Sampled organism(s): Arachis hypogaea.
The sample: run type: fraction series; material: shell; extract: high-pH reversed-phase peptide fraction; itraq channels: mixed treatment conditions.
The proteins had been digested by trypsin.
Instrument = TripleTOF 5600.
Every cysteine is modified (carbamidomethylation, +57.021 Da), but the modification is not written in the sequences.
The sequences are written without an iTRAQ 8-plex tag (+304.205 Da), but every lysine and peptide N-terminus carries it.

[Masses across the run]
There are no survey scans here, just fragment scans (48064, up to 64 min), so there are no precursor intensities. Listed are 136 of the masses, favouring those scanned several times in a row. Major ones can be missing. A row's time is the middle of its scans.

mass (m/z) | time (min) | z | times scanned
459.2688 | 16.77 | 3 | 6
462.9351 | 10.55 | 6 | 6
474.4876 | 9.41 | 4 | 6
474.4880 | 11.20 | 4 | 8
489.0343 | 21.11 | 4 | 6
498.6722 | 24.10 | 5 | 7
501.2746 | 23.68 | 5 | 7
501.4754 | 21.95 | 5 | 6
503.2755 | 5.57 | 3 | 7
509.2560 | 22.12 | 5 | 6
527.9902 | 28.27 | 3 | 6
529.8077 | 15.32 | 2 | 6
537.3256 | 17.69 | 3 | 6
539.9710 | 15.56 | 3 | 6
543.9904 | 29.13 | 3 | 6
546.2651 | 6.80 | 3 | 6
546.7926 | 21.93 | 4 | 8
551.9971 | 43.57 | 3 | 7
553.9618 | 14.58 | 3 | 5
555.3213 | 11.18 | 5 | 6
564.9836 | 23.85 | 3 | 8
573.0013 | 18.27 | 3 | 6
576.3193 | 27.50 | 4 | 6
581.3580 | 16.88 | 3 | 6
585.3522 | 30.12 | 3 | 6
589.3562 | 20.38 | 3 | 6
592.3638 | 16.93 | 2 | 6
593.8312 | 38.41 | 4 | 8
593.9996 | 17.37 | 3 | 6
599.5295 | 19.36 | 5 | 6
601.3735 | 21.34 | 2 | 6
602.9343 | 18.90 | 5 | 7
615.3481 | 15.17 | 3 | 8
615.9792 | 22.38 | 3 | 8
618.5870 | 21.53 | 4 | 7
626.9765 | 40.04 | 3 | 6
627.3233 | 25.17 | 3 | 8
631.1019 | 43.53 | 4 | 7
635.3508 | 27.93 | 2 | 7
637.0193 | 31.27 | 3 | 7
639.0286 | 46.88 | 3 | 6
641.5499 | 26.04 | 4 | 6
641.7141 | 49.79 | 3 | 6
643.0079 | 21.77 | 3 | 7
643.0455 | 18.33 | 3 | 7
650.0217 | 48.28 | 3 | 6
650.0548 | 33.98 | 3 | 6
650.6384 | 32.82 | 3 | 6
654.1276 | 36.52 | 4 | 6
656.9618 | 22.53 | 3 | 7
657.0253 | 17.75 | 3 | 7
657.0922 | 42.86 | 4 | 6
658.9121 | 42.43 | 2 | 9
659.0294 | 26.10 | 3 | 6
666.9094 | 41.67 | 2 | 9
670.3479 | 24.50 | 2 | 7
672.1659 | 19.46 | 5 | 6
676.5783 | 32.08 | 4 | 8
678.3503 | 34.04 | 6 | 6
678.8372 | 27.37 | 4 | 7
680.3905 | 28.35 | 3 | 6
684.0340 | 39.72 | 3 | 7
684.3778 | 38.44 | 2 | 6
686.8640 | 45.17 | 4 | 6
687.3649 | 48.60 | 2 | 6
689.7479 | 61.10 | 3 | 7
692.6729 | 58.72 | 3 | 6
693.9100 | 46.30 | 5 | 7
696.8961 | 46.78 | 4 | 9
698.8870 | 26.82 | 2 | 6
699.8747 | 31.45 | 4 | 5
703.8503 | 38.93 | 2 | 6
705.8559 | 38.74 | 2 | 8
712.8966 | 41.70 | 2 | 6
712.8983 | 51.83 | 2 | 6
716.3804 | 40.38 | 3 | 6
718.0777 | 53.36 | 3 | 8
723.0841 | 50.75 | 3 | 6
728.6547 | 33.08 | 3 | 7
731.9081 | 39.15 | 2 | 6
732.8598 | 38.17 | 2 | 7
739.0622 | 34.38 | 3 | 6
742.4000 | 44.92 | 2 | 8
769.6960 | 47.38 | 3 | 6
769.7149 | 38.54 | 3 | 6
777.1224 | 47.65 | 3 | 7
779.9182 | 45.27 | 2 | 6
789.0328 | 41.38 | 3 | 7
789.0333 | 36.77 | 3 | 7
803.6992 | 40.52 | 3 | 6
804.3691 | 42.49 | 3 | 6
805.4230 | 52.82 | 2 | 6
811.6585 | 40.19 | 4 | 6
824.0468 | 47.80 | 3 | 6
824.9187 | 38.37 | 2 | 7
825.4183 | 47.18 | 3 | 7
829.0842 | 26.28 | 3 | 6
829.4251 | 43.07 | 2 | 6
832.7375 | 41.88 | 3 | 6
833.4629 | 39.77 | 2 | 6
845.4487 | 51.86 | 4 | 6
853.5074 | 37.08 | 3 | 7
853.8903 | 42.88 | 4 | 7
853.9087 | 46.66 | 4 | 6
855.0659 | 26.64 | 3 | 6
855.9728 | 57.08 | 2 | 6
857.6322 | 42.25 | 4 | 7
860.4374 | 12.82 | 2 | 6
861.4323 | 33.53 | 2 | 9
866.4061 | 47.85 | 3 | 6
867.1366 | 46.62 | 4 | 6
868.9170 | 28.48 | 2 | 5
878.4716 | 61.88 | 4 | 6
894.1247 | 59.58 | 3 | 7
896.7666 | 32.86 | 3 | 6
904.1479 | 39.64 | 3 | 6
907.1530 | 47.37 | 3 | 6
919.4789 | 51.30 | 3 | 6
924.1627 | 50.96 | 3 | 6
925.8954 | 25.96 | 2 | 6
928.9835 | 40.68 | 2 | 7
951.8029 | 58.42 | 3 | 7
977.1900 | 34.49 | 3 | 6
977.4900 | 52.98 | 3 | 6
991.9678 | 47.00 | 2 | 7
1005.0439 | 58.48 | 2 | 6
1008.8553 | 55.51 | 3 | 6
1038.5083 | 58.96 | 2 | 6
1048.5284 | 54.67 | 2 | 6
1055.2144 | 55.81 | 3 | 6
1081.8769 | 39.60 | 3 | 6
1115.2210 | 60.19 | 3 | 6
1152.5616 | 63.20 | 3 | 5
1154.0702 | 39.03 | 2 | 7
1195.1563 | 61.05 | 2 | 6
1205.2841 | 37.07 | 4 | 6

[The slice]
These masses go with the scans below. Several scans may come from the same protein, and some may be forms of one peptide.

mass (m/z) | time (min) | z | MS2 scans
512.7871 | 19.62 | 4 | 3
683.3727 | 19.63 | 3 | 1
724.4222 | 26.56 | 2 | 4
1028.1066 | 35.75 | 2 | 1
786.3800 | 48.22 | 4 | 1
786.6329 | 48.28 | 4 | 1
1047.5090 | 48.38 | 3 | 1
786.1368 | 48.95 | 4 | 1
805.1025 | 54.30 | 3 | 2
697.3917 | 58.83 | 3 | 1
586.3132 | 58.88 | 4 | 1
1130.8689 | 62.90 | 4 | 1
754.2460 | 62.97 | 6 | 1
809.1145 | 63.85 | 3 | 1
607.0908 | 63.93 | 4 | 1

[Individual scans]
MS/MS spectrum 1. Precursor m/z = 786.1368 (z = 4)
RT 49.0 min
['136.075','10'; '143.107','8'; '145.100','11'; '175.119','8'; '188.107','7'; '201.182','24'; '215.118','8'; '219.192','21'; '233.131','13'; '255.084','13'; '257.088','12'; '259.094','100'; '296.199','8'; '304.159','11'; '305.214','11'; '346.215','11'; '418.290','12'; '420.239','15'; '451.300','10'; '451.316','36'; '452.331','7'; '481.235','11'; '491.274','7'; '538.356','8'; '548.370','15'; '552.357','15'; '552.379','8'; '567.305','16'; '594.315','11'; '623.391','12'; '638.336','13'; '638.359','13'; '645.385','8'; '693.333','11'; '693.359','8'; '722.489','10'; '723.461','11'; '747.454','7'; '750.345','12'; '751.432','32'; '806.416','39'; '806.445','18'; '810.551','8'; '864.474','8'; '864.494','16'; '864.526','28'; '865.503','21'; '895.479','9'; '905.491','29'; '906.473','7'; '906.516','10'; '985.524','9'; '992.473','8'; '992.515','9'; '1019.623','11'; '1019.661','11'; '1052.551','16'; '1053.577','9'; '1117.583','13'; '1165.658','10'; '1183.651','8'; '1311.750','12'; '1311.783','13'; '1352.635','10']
Annotated peaks: y1 at 175.12, y2 at 304.16, b1 at 420.24, b2 at 491.27, y6 at 750.35, b5 at 806.42, b7 at 992.47, y24-H2O++ at 1352.64
Call: DALSN[Deamidated]GEMVNINLDWTEALPHPDER, probability 0.30; alternatively IRNEMDAIECAENRCGLCHGK, probability 0.05; alternatively none of these, probability 0.65
More than one sequence is compatible with the scan.
Protein: EGF-like calcium-binding domain-containing protein (Ahy_B04g071505, A0A444ZKV4), if the peptide is right

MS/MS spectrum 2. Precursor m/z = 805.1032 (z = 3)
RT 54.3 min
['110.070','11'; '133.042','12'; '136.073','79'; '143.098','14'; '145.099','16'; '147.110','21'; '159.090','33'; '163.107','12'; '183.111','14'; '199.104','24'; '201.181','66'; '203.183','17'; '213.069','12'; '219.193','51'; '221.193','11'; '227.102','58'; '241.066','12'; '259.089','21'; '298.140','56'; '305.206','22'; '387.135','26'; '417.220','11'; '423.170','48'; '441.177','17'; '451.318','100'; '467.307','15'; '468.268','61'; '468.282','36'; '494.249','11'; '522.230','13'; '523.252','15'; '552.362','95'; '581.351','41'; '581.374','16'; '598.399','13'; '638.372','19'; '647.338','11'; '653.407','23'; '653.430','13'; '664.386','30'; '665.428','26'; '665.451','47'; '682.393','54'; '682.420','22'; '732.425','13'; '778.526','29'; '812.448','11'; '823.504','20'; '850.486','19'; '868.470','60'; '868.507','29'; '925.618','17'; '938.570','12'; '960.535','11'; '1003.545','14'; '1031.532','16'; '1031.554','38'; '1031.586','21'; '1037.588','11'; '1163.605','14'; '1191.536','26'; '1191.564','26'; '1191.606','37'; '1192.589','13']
Annotated peaks: C(cam) immonium at 133.04, Y immonium at 136.07, W immonium at 159.09, internal-PEA at 298.14, internal-CPE at 387.14, y1 at 451.32, b1 at 468.28, y2 at 552.36, b2 at 581.35, b3-H2O at 664.39, y3 at 665.45, b3 at 682.42, y4 at 778.53, b4-H2O at 850.49, b4 at 868.47, y5 at 925.62, b5 at 1031.55, b6 at 1191.56
Call: YITWYCPEAFLLTK, probability 0.99
Protein: EGF-like calcium-binding domain-containing protein (Ahy_B04g071505, A0A444ZKV4)

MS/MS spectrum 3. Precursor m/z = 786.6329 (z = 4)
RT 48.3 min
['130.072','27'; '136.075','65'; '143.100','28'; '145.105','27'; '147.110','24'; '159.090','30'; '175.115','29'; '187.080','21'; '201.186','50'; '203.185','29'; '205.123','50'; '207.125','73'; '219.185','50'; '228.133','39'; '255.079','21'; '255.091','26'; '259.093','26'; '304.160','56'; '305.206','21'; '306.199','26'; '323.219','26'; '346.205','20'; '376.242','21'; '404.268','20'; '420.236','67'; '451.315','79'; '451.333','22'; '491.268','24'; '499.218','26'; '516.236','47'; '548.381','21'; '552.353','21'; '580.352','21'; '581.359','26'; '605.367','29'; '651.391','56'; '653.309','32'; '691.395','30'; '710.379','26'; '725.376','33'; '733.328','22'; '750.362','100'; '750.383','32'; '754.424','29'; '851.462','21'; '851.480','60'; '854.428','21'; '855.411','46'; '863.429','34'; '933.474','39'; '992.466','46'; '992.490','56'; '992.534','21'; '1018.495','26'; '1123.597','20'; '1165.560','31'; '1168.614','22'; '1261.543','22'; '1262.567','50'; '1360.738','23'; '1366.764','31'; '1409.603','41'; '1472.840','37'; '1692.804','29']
Annotated peaks: W immonium at 159.09, y2 at 304.16, b1 at 420.24, b2 at 491.27, y4-NH3 at 499.22, y4 at 516.24, y5 at 653.31, b4 at 691.40, y12++ at 733.33, y6 at 750.36, b6 at 863.43, b7 at 992.49, y14 at 1692.80
Call: DALSN[Deamidated]GEMVNINLDWTEALPHPDER via the M+2 peak, probability 0.85; alternatively none of these, probability 0.15
Protein: EGF-like calcium-binding domain-containing protein (Ahy_B04g071505, A0A444ZKV4)

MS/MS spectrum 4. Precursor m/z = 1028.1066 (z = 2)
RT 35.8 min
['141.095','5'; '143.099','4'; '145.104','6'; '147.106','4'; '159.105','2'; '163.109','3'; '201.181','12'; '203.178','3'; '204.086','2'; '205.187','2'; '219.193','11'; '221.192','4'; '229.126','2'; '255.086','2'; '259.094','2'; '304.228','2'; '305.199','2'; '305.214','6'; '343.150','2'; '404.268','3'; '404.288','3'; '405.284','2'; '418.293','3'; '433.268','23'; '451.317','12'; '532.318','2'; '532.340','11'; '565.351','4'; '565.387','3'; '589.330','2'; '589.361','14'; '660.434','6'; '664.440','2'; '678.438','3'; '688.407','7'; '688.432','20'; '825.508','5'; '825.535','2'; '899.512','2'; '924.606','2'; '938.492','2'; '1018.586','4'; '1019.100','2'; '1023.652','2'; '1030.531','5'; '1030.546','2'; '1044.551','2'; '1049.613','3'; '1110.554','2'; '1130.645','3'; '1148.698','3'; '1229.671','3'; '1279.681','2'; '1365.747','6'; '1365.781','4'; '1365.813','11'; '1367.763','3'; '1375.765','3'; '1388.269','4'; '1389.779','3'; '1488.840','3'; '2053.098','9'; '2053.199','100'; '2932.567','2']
Annotated peaks: a1 at 405.28, b1 at 433.27, y1 at 451.32, b2 at 532.34, y2 at 565.35, b3 at 589.36, y3-H2O at 660.43, y3 at 678.44, b4 at 688.43, y4 at 825.51, b6 at 899.51, parent-NH3++ at 1018.59, y6 at 1023.65, b7 at 1030.55, y9 at 1365.78, b10 at 1375.77, b11 at 1488.84, parent at 2053.20
Call: QVGVPNMVVFLNK via the M+2 peak, probability 0.99
Protein: Elongation factor Tu (Ahy_B03g068713, A0A445AB33)

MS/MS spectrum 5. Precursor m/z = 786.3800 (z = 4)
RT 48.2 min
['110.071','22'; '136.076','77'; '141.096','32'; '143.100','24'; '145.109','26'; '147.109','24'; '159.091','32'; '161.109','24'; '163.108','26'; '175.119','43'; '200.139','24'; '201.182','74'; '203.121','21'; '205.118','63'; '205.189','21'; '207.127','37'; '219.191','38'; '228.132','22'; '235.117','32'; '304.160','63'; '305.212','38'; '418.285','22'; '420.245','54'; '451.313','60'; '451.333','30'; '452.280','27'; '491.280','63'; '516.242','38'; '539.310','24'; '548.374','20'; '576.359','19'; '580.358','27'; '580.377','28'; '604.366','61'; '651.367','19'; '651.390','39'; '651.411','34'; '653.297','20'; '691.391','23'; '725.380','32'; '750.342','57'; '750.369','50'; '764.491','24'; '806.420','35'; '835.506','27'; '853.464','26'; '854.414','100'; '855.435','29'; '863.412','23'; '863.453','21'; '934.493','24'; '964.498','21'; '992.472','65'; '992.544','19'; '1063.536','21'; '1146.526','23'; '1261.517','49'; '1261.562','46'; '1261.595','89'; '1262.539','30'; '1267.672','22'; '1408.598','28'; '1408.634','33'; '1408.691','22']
Annotated peaks: H immonium at 110.07, W immonium at 159.09, y1 at 175.12, y2 at 304.16, cleaved tag at 305.21, b1 at 420.25, b2 at 491.28, y4 at 516.24, a3 at 576.36, b3 at 604.37, y5 at 653.30, b4 at 691.39, y6 at 750.34, b5 at 806.42, b6 at 863.45, b7 at 992.47, y9 at 1063.54
Call: DALSN[Deamidated]GEMVNINLDWTEALPHPDER via the M+1 peak, probability 0.60; alternatively DALSN[Deamidated]GEMVN[Deamidated]INLDWTEALPHPDER, probability 0.15; alternatively DALSN[Deamidated]GEMVNIN[Deamidated]LDWTEALPHPDER, probability 0.15
Protein: EGF-like calcium-binding domain-containing protein (Ahy_B04g071505, A0A444ZKV4)

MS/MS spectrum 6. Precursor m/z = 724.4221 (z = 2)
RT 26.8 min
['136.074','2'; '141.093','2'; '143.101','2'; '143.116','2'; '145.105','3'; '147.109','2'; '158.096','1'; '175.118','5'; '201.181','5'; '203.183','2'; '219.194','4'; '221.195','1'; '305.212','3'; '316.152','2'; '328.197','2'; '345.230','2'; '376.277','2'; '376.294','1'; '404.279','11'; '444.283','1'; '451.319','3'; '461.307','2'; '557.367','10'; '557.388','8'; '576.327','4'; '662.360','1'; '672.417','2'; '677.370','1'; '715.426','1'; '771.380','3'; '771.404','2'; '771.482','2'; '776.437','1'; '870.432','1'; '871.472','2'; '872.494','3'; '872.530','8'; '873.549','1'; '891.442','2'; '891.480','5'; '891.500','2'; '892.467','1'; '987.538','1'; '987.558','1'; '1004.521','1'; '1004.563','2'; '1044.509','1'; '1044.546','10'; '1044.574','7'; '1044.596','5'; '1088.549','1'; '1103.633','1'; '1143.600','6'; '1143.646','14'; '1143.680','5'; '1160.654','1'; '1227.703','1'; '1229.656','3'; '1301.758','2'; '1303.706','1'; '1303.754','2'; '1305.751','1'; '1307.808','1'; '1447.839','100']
Annotated peaks: y1-NH3 at 158.10, y1 at 175.12, cleaved tag at 305.21, internal-DTV at 316.15, y3-NH3 at 328.20, y3 at 345.23, a1 at 376.29, b1 at 404.28, b2 at 461.31, y5 at 557.37, b3 at 576.33, y6 at 672.42, b4 at 677.37, parent-H2O++ at 715.43, y7 at 771.48, b5 at 776.44, y8 at 872.53, b6 at 891.48, y9 at 987.54, b7 at 1004.56, y10 at 1044.57, b8 at 1103.63, b9 at 1160.65
Call: VGDTVDLVGIR, probability 0.99
Protein: Elongation factor Tu (Ahy_B03g068713, A0A445AB33)

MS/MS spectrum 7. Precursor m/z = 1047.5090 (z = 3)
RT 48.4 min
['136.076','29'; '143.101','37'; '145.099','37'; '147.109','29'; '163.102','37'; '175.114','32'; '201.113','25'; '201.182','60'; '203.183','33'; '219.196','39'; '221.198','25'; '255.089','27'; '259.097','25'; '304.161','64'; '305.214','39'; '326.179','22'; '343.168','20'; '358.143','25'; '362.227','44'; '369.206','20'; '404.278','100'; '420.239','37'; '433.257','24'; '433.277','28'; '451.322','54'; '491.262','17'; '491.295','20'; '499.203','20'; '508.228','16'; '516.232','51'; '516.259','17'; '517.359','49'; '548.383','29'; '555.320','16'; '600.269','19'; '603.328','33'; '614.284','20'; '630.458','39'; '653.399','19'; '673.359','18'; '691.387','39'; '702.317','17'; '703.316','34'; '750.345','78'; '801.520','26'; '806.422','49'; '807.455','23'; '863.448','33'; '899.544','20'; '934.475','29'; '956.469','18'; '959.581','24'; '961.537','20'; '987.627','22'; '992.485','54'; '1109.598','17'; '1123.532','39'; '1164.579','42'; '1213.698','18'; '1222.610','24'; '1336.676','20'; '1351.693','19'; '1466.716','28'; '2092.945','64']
Annotated peaks: y2 at 304.16, cleaved tag at 305.21, b1 at 420.24, y4 at 516.23, b4 at 691.39, y6 at 750.35, y7 at 863.45, y8 at 934.48, y10 at 1164.58
Call: DALSNGEMVNINLDWTEALPHPDER, probability 0.90
Protein: EGF-like calcium-binding domain-containing protein (Ahy_B04g071505, A0A444ZKV4)

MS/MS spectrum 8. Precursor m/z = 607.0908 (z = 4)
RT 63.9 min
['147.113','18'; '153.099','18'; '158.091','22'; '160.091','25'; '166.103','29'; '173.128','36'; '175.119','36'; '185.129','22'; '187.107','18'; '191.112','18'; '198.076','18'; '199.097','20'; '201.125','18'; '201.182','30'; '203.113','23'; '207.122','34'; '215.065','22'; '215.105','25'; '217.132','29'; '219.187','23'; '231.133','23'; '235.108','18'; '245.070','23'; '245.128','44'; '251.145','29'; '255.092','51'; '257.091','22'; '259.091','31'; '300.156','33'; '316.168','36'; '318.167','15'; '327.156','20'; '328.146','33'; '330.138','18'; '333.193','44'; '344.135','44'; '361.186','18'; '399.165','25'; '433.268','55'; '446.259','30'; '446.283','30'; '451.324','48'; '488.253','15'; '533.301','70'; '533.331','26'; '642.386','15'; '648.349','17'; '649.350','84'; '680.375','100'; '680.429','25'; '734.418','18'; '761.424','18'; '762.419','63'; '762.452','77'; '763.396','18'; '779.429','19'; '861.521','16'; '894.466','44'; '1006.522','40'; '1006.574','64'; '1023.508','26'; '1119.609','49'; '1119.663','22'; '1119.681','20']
Annotated peaks: y1-NH3 at 158.09, y1 at 175.12, internal-AVE at 300.16, y3-NH3 at 316.17, y3 at 333.19, b1 at 433.27, y5 at 533.30, b3 at 649.35, y6 at 680.38, y7-H2O at 761.42, b4 at 762.42, y7 at 779.43, y8 at 894.47, y9 at 1023.51
Call: QTDLPFLLAVEDVFSITGR, probability 0.90
Protein: Elongation factor Tu (Ahy_B03g068713, A0A445AB33)

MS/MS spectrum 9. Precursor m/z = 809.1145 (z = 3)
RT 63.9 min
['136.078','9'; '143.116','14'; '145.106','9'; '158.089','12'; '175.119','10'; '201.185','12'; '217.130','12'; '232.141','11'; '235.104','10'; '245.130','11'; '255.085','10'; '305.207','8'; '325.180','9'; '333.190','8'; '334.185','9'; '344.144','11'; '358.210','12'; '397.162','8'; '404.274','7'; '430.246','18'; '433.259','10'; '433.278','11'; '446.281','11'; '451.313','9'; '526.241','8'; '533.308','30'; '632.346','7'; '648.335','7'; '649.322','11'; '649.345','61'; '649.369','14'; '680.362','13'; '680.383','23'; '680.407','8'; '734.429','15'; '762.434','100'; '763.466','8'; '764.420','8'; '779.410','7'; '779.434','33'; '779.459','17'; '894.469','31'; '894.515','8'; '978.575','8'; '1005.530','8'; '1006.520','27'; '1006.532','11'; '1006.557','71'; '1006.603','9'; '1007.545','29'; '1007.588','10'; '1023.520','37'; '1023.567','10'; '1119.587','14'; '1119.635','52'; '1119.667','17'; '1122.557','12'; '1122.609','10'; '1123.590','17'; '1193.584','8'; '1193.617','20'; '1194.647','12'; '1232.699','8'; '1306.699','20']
Same neutral mass as scan 8, at another charge and at about the same time. The peaks in common include that scan's b4, y1, y3, y5, y6, y7, y8 and y9.
Annotated peaks: y1 at 175.12, y2 at 232.14, internal-PF at 245.13, y3 at 333.19, internal-VED at 344.14, internal-LPF at 358.21, b1 at 433.28, y4 at 446.28, y5 at 533.31, b3 at 649.35, y6 at 680.38, b4 at 762.43, y7 at 779.43, y8 at 894.47, b6 at 1006.56, y9 at 1023.52, b7 at 1119.64, y10 at 1122.56, y11 at 1193.62, b8 at 1232.70, y12 at 1306.70
Call: QTDLPFLLAVEDVFSITGR, probability 0.99
Protein: Elongation factor Tu (Ahy_B03g068713, A0A445AB33)

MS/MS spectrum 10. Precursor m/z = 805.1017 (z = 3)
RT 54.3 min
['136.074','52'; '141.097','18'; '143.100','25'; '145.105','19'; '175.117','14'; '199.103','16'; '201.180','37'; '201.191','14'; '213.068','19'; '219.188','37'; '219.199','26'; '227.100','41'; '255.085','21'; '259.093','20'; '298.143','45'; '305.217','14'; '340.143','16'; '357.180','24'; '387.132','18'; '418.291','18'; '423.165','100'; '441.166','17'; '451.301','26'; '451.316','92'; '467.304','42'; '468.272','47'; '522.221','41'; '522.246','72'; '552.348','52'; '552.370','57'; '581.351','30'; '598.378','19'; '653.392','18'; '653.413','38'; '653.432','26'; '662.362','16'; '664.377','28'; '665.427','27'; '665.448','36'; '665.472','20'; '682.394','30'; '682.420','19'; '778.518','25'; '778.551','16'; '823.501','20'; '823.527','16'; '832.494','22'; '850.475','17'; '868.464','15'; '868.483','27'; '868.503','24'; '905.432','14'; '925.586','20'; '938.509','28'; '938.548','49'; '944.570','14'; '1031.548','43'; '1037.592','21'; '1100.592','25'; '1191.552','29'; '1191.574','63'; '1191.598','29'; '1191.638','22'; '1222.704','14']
Same precursor as scan 2 and at about the same time. The peaks in common include scan 2's b1, b2, b4, b5, b6, y1, y2 and y3.
Annotated peaks: Y immonium at 136.07, internal-CPE at 387.13, y1 at 451.32, b1 at 468.27, y2 at 552.37, b2 at 581.35, y3 at 665.45, b4-H2O at 850.48, b4 at 868.48, y5 at 925.59, b5 at 1031.55, b6 at 1191.57
Call: YITWYCPEAFLLTK, probability 0.99
Protein: EGF-like calcium-binding domain-containing protein (Ahy_B04g071505, A0A444ZKV4)

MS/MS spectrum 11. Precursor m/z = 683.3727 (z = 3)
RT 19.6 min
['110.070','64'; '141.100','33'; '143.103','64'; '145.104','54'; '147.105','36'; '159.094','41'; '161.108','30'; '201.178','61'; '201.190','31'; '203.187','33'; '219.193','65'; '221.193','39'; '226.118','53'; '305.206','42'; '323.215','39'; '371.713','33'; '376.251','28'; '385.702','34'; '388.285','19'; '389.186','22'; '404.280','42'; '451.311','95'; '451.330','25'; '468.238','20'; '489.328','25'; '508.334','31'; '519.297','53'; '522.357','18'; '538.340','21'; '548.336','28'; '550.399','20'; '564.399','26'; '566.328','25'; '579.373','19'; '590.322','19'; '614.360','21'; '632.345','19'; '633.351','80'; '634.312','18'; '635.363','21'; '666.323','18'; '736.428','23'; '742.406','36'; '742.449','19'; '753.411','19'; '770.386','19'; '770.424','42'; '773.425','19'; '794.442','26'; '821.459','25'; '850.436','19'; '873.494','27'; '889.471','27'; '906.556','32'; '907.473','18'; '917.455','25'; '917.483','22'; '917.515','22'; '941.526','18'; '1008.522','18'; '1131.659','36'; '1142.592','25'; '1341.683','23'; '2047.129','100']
Annotated peaks: H immonium at 110.07, b4++ at 385.70, b1 at 404.28, y1 at 451.31, y7++ at 566.33, b3 at 633.35, b4 at 770.42, y5 at 906.56, b5 at 917.48, y7 at 1131.66, b7 at 1142.59
Call: VDNHFPQLENVK, probability 0.90
Protein: MICOS complex subunit MIC60 (Ahy_A03g011917, A0A445DS28)

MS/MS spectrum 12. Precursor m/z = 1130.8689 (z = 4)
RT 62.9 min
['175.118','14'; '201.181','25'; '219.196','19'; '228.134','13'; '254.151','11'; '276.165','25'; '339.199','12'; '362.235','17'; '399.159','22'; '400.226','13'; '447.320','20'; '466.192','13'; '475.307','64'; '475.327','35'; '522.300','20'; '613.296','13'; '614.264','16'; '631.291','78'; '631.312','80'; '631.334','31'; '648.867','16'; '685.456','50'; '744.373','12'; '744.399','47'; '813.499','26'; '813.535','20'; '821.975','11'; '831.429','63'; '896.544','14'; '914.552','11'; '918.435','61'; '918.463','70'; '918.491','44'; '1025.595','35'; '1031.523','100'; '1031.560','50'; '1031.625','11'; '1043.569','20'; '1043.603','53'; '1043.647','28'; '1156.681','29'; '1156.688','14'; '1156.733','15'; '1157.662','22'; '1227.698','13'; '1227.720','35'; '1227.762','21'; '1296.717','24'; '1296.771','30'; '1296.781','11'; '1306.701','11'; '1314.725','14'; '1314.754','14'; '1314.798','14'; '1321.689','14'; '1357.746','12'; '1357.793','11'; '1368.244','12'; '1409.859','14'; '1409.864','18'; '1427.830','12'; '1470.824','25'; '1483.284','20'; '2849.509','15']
Annotated peaks: y1 at 175.12, internal-LN at 228.13, y2 at 276.17, b1 at 362.24, a2 at 447.32, b2 at 475.33, y5-H2O at 613.30, y5 at 631.31, b4 at 685.46, y6 at 744.40, b5 at 813.50, y7 at 831.43, b6-H2O at 896.54, b6 at 914.55, y8 at 918.46, b7-H2O at 1025.60, y9 at 1031.52, b7 at 1043.60, b8 at 1156.69, b9 at 1227.72, b10-H2O at 1296.77, b10 at 1314.75, y12 at 1357.75, b20++ at 1368.24, b11-H2O at 1409.86, b11 at 1427.83, y13 at 1470.82, y24++ at 1483.28
Call: GLPIQTEIASLQSSLEDTDKDSILNLVLSSLPEETR, probability 0.99
Protein: MICOS complex subunit MIC60 (Ahy_A03g011917, A0A445DS28)

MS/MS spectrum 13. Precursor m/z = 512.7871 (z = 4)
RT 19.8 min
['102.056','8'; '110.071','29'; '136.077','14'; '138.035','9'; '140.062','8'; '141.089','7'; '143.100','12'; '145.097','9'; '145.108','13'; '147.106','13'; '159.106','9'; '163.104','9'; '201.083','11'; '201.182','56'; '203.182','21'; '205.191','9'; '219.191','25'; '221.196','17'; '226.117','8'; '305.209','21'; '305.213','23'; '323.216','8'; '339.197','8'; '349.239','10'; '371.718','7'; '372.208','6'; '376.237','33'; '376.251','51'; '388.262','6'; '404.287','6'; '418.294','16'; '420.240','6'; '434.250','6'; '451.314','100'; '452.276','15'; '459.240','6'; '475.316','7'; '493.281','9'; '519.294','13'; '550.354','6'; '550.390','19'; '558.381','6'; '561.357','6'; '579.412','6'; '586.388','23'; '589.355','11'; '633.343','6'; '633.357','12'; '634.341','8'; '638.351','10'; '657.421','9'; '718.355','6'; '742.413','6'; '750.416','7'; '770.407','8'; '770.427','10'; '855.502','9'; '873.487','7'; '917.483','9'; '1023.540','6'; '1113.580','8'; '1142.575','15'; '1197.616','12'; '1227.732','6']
Same neutral mass as scan 11, at another charge and at about the same time. Recurring here: scan 11's b1, b3, b4, b5, b7 and y1.
Annotated peaks: E immonium at 102.06, H immonium at 110.07, cleaved tag at 305.21, b1 at 404.29, y1 at 451.31, b5++ at 459.24, y2 at 550.39, b3 at 633.36, a4 at 742.41, b4 at 770.41, b5 at 917.48, b7 at 1142.58
Call: VDNHFPQLENVK, probability 0.99
Protein: MICOS complex subunit MIC60 (Ahy_A03g011917, A0A445DS28)

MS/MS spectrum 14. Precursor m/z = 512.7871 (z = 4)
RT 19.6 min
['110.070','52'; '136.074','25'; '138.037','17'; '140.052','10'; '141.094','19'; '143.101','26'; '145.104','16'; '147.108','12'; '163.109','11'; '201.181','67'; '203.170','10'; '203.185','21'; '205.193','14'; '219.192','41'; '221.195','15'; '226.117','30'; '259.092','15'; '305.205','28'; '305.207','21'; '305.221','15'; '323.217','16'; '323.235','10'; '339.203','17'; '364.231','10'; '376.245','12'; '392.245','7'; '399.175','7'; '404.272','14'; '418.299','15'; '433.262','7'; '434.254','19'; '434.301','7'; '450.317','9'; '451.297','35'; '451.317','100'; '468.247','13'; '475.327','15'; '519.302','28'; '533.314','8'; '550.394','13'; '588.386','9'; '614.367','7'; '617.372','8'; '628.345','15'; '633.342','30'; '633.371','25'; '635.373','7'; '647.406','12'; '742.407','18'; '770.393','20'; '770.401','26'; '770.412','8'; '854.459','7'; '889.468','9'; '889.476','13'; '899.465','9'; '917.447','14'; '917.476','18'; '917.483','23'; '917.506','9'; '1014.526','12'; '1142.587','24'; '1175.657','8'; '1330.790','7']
Same precursor as scan 13 and at about the same time. Shared peaks include scan 13's b3, b4, b5, b7, y1 and y2.
Annotated peaks: H immonium at 110.07, internal-PQL at 339.20, internal-NHF at 399.18, y1 at 451.32, internal-PQLE at 468.25, b2 at 519.30, y2 at 550.39, b8++ at 628.35, b3 at 633.34, y3-NH3 at 647.41, b4 at 770.41, a5 at 889.48, b5-H2O at 899.47, b5 at 917.48, b6 at 1014.53, b7 at 1142.59
Call: VDNHFPQLENVK, probability 0.99
Protein: MICOS complex subunit MIC60 (Ahy_A03g011917, A0A445DS28)

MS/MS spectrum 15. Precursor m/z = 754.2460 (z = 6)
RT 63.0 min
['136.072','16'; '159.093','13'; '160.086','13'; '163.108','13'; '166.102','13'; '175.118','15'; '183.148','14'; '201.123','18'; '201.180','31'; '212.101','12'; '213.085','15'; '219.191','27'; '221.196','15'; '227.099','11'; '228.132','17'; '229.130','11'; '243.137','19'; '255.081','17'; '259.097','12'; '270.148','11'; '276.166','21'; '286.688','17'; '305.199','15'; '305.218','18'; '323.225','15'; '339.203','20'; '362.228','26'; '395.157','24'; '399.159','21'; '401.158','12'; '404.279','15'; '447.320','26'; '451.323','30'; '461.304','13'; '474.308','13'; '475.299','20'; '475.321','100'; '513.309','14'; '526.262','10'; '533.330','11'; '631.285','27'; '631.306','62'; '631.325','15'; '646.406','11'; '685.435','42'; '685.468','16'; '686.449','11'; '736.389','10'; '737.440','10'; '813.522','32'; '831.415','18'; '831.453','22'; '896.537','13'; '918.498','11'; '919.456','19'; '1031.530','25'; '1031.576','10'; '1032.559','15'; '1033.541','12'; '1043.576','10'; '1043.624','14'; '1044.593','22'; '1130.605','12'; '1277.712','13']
The same neutral mass as scan 12, at another charge and at about the same time. The peaks in common include scan 12's b2, b4, b7, y1, y2, y5, y7 and y9.
Annotated peaks: y1 at 175.12, y2 at 276.17, internal-PIQ at 339.20, b1 at 362.23, a2 at 447.32, b2 at 475.32, y5 at 631.31, b4 at 685.47, b5 at 813.52, y7 at 831.42, b6-H2O at 896.54, y9 at 1031.53, b7 at 1043.62, y10 at 1130.61
Call: GLPIQTEIASLQSSLEDTDKDSILNLVLSSLPEETR, probability 0.90
Protein: MICOS complex subunit MIC60 (Ahy_A03g011917, A0A445DS28)

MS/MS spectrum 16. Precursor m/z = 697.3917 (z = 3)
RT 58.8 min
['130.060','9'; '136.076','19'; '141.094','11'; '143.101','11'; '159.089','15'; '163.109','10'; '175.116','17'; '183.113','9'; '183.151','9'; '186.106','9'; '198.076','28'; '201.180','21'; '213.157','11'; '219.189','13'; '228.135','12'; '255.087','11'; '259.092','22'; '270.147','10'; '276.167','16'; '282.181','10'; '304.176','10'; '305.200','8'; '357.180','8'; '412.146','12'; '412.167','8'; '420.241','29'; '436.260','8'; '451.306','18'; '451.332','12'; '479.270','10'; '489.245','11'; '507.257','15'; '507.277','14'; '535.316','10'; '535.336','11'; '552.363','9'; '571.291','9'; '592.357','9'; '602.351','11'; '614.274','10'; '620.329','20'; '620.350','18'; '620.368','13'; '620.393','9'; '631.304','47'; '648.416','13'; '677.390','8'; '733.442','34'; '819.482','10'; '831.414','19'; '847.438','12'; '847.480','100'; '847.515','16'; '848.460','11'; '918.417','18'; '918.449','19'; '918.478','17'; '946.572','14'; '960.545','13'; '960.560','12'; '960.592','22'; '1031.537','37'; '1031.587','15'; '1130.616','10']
Relative to scan 15, the neutral mass is about 2430.28 Da lighter. Recurring here: scan 15's y1, y2, y5, y7, y9 and y10.
Annotated peaks: y1 at 175.12, internal-LV at 213.16, internal-LN at 228.14, internal-EE at 259.09, y2 at 276.17, b1 at 420.24, a2 at 479.27, y9-H2O++ at 507.26, b2 at 507.28, a3 at 592.36, b3-H2O at 602.35, y5-NH3 at 614.27, b3 at 620.35, y5 at 631.30, b4 at 733.44, a5 at 819.48, y7 at 831.41, b5 at 847.48, y8 at 918.45, b6 at 960.56, y9 at 1031.54, y10 at 1130.62
Call: DSILNLVLSSLPEETR, probability 0.99
Protein: MICOS complex subunit MIC60 (Ahy_A03g011917, A0A445DS28)

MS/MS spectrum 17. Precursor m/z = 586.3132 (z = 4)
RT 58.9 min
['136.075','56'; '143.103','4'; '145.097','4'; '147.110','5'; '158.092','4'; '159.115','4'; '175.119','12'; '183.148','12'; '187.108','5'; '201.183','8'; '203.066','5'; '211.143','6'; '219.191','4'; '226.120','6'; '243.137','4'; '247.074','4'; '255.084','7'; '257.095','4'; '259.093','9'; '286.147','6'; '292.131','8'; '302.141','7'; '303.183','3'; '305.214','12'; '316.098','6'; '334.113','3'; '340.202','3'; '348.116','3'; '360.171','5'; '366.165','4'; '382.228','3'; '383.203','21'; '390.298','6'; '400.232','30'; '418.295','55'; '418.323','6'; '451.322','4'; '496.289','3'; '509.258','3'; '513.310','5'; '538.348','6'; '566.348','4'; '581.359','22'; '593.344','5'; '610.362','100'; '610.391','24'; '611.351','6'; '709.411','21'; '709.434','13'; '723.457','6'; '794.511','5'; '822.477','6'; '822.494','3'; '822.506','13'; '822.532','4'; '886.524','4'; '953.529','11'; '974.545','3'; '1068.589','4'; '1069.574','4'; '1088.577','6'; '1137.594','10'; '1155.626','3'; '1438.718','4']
Annotated peaks: Y immonium at 136.08, y1-NH3 at 158.09, internal-SV-CO at 159.12, y1 at 175.12, internal-IP-CO at 183.15, internal-SV at 187.11, internal-DS at 203.07, internal-IP at 211.14, internal-PQ at 226.12, internal-MD at 247.07, y2-NH3 at 286.15, internal-YQ at 292.13, y2 at 303.18, cleaved tag at 305.21, y3-NH3 at 383.20, a1 at 390.30, y3 at 400.23, b1 at 418.30, y4-NH3 at 496.29, y4 at 513.31, b2 at 581.36, y5-NH3 at 593.34, y5 at 610.36, b3 at 709.41, y6 at 723.46, a4 at 794.51, b4 at 822.51, y7 at 886.52, b5 at 953.53, b6 at 1068.59, y9 at 1088.58, b7-H2O at 1137.59, b10-H2O at 1438.72
Call: IYQLMDSVDSYIPIPQR, probability 0.99
Protein: Elongation factor Tu (Ahy_B03g068713, A0A445AB33)

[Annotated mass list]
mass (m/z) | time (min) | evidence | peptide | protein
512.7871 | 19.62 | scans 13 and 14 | VDNHFPQLENVK | MICOS complex subunit MIC60 (A0A445DS28)
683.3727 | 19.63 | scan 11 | VDNHFPQLENVK | MICOS complex subunit MIC60 (A0A445DS28)
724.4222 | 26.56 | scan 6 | VGDTVDLVGIR | Elongation factor Tu (A0A445AB33)
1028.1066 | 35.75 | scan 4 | QVGVPNMVVFLNK via the M+2 peak | Elongation factor Tu (A0A445AB33)
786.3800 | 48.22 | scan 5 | DALSN[Deamidated]GEMVNINLDWTEALPHPDER via the M+1 peak (modification uncertain) | EGF-like calcium-binding domain-containing protein (A0A444ZKV4)
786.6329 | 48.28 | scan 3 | DALSN[Deamidated]GEMVNINLDWTEALPHPDER via the M+2 peak | EGF-like calcium-binding domain-containing protein (A0A444ZKV4)
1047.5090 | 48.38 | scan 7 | DALSNGEMVNINLDWTEALPHPDER | EGF-like calcium-binding domain-containing protein (A0A444ZKV4)
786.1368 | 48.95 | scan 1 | DALSN[Deamidated]GEMVNINLDWTEALPHPDER (only a guess) | EGF-like calcium-binding domain-containing protein (A0A444ZKV4), if the peptide is right
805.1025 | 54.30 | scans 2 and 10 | YITWYCPEAFLLTK | EGF-like calcium-binding domain-containing protein (A0A444ZKV4)
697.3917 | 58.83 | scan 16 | DSILNLVLSSLPEETR | MICOS complex subunit MIC60 (A0A445DS28)
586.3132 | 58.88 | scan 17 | IYQLMDSVDSYIPIPQR | Elongation factor Tu (A0A445AB33)
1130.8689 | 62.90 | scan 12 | GLPIQTEIASLQSSLEDTDKDSILNLVLSSLPEETR | MICOS complex subunit MIC60 (A0A445DS28)
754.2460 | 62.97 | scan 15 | GLPIQTEIASLQSSLEDTDKDSILNLVLSSLPEETR | MICOS complex subunit MIC60 (A0A445DS28)
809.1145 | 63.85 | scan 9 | QTDLPFLLAVEDVFSITGR | Elongation factor Tu (A0A445AB33)
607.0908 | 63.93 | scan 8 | QTDLPFLLAVEDVFSITGR | Elongation factor Tu (A0A445AB33)

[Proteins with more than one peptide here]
- Scans 2, 3, 5, 7 and 10: 2 peptides of EGF-like calcium-binding domain-containing protein (Ahy_B04g071505, A0A444ZKV4). These scans cover residues 168-192 and 238-251 of its 628 residues. Scan 1 may belong here too.
- Scans 4, 6, 8, 9 and 17: 4 peptides of Elongation factor Tu (Ahy_B03g068713, A0A445AB33). These scans cover residues 205-217, 279-314 and 329-339 of its 489 residues.
- Scans 11, 12, 13, 14, 15 and 16: 3 peptides of MICOS complex subunit MIC60 (Ahy_A03g011917, A0A445DS28). These scans cover residues 141-152 and 477-512 of its 636 residues.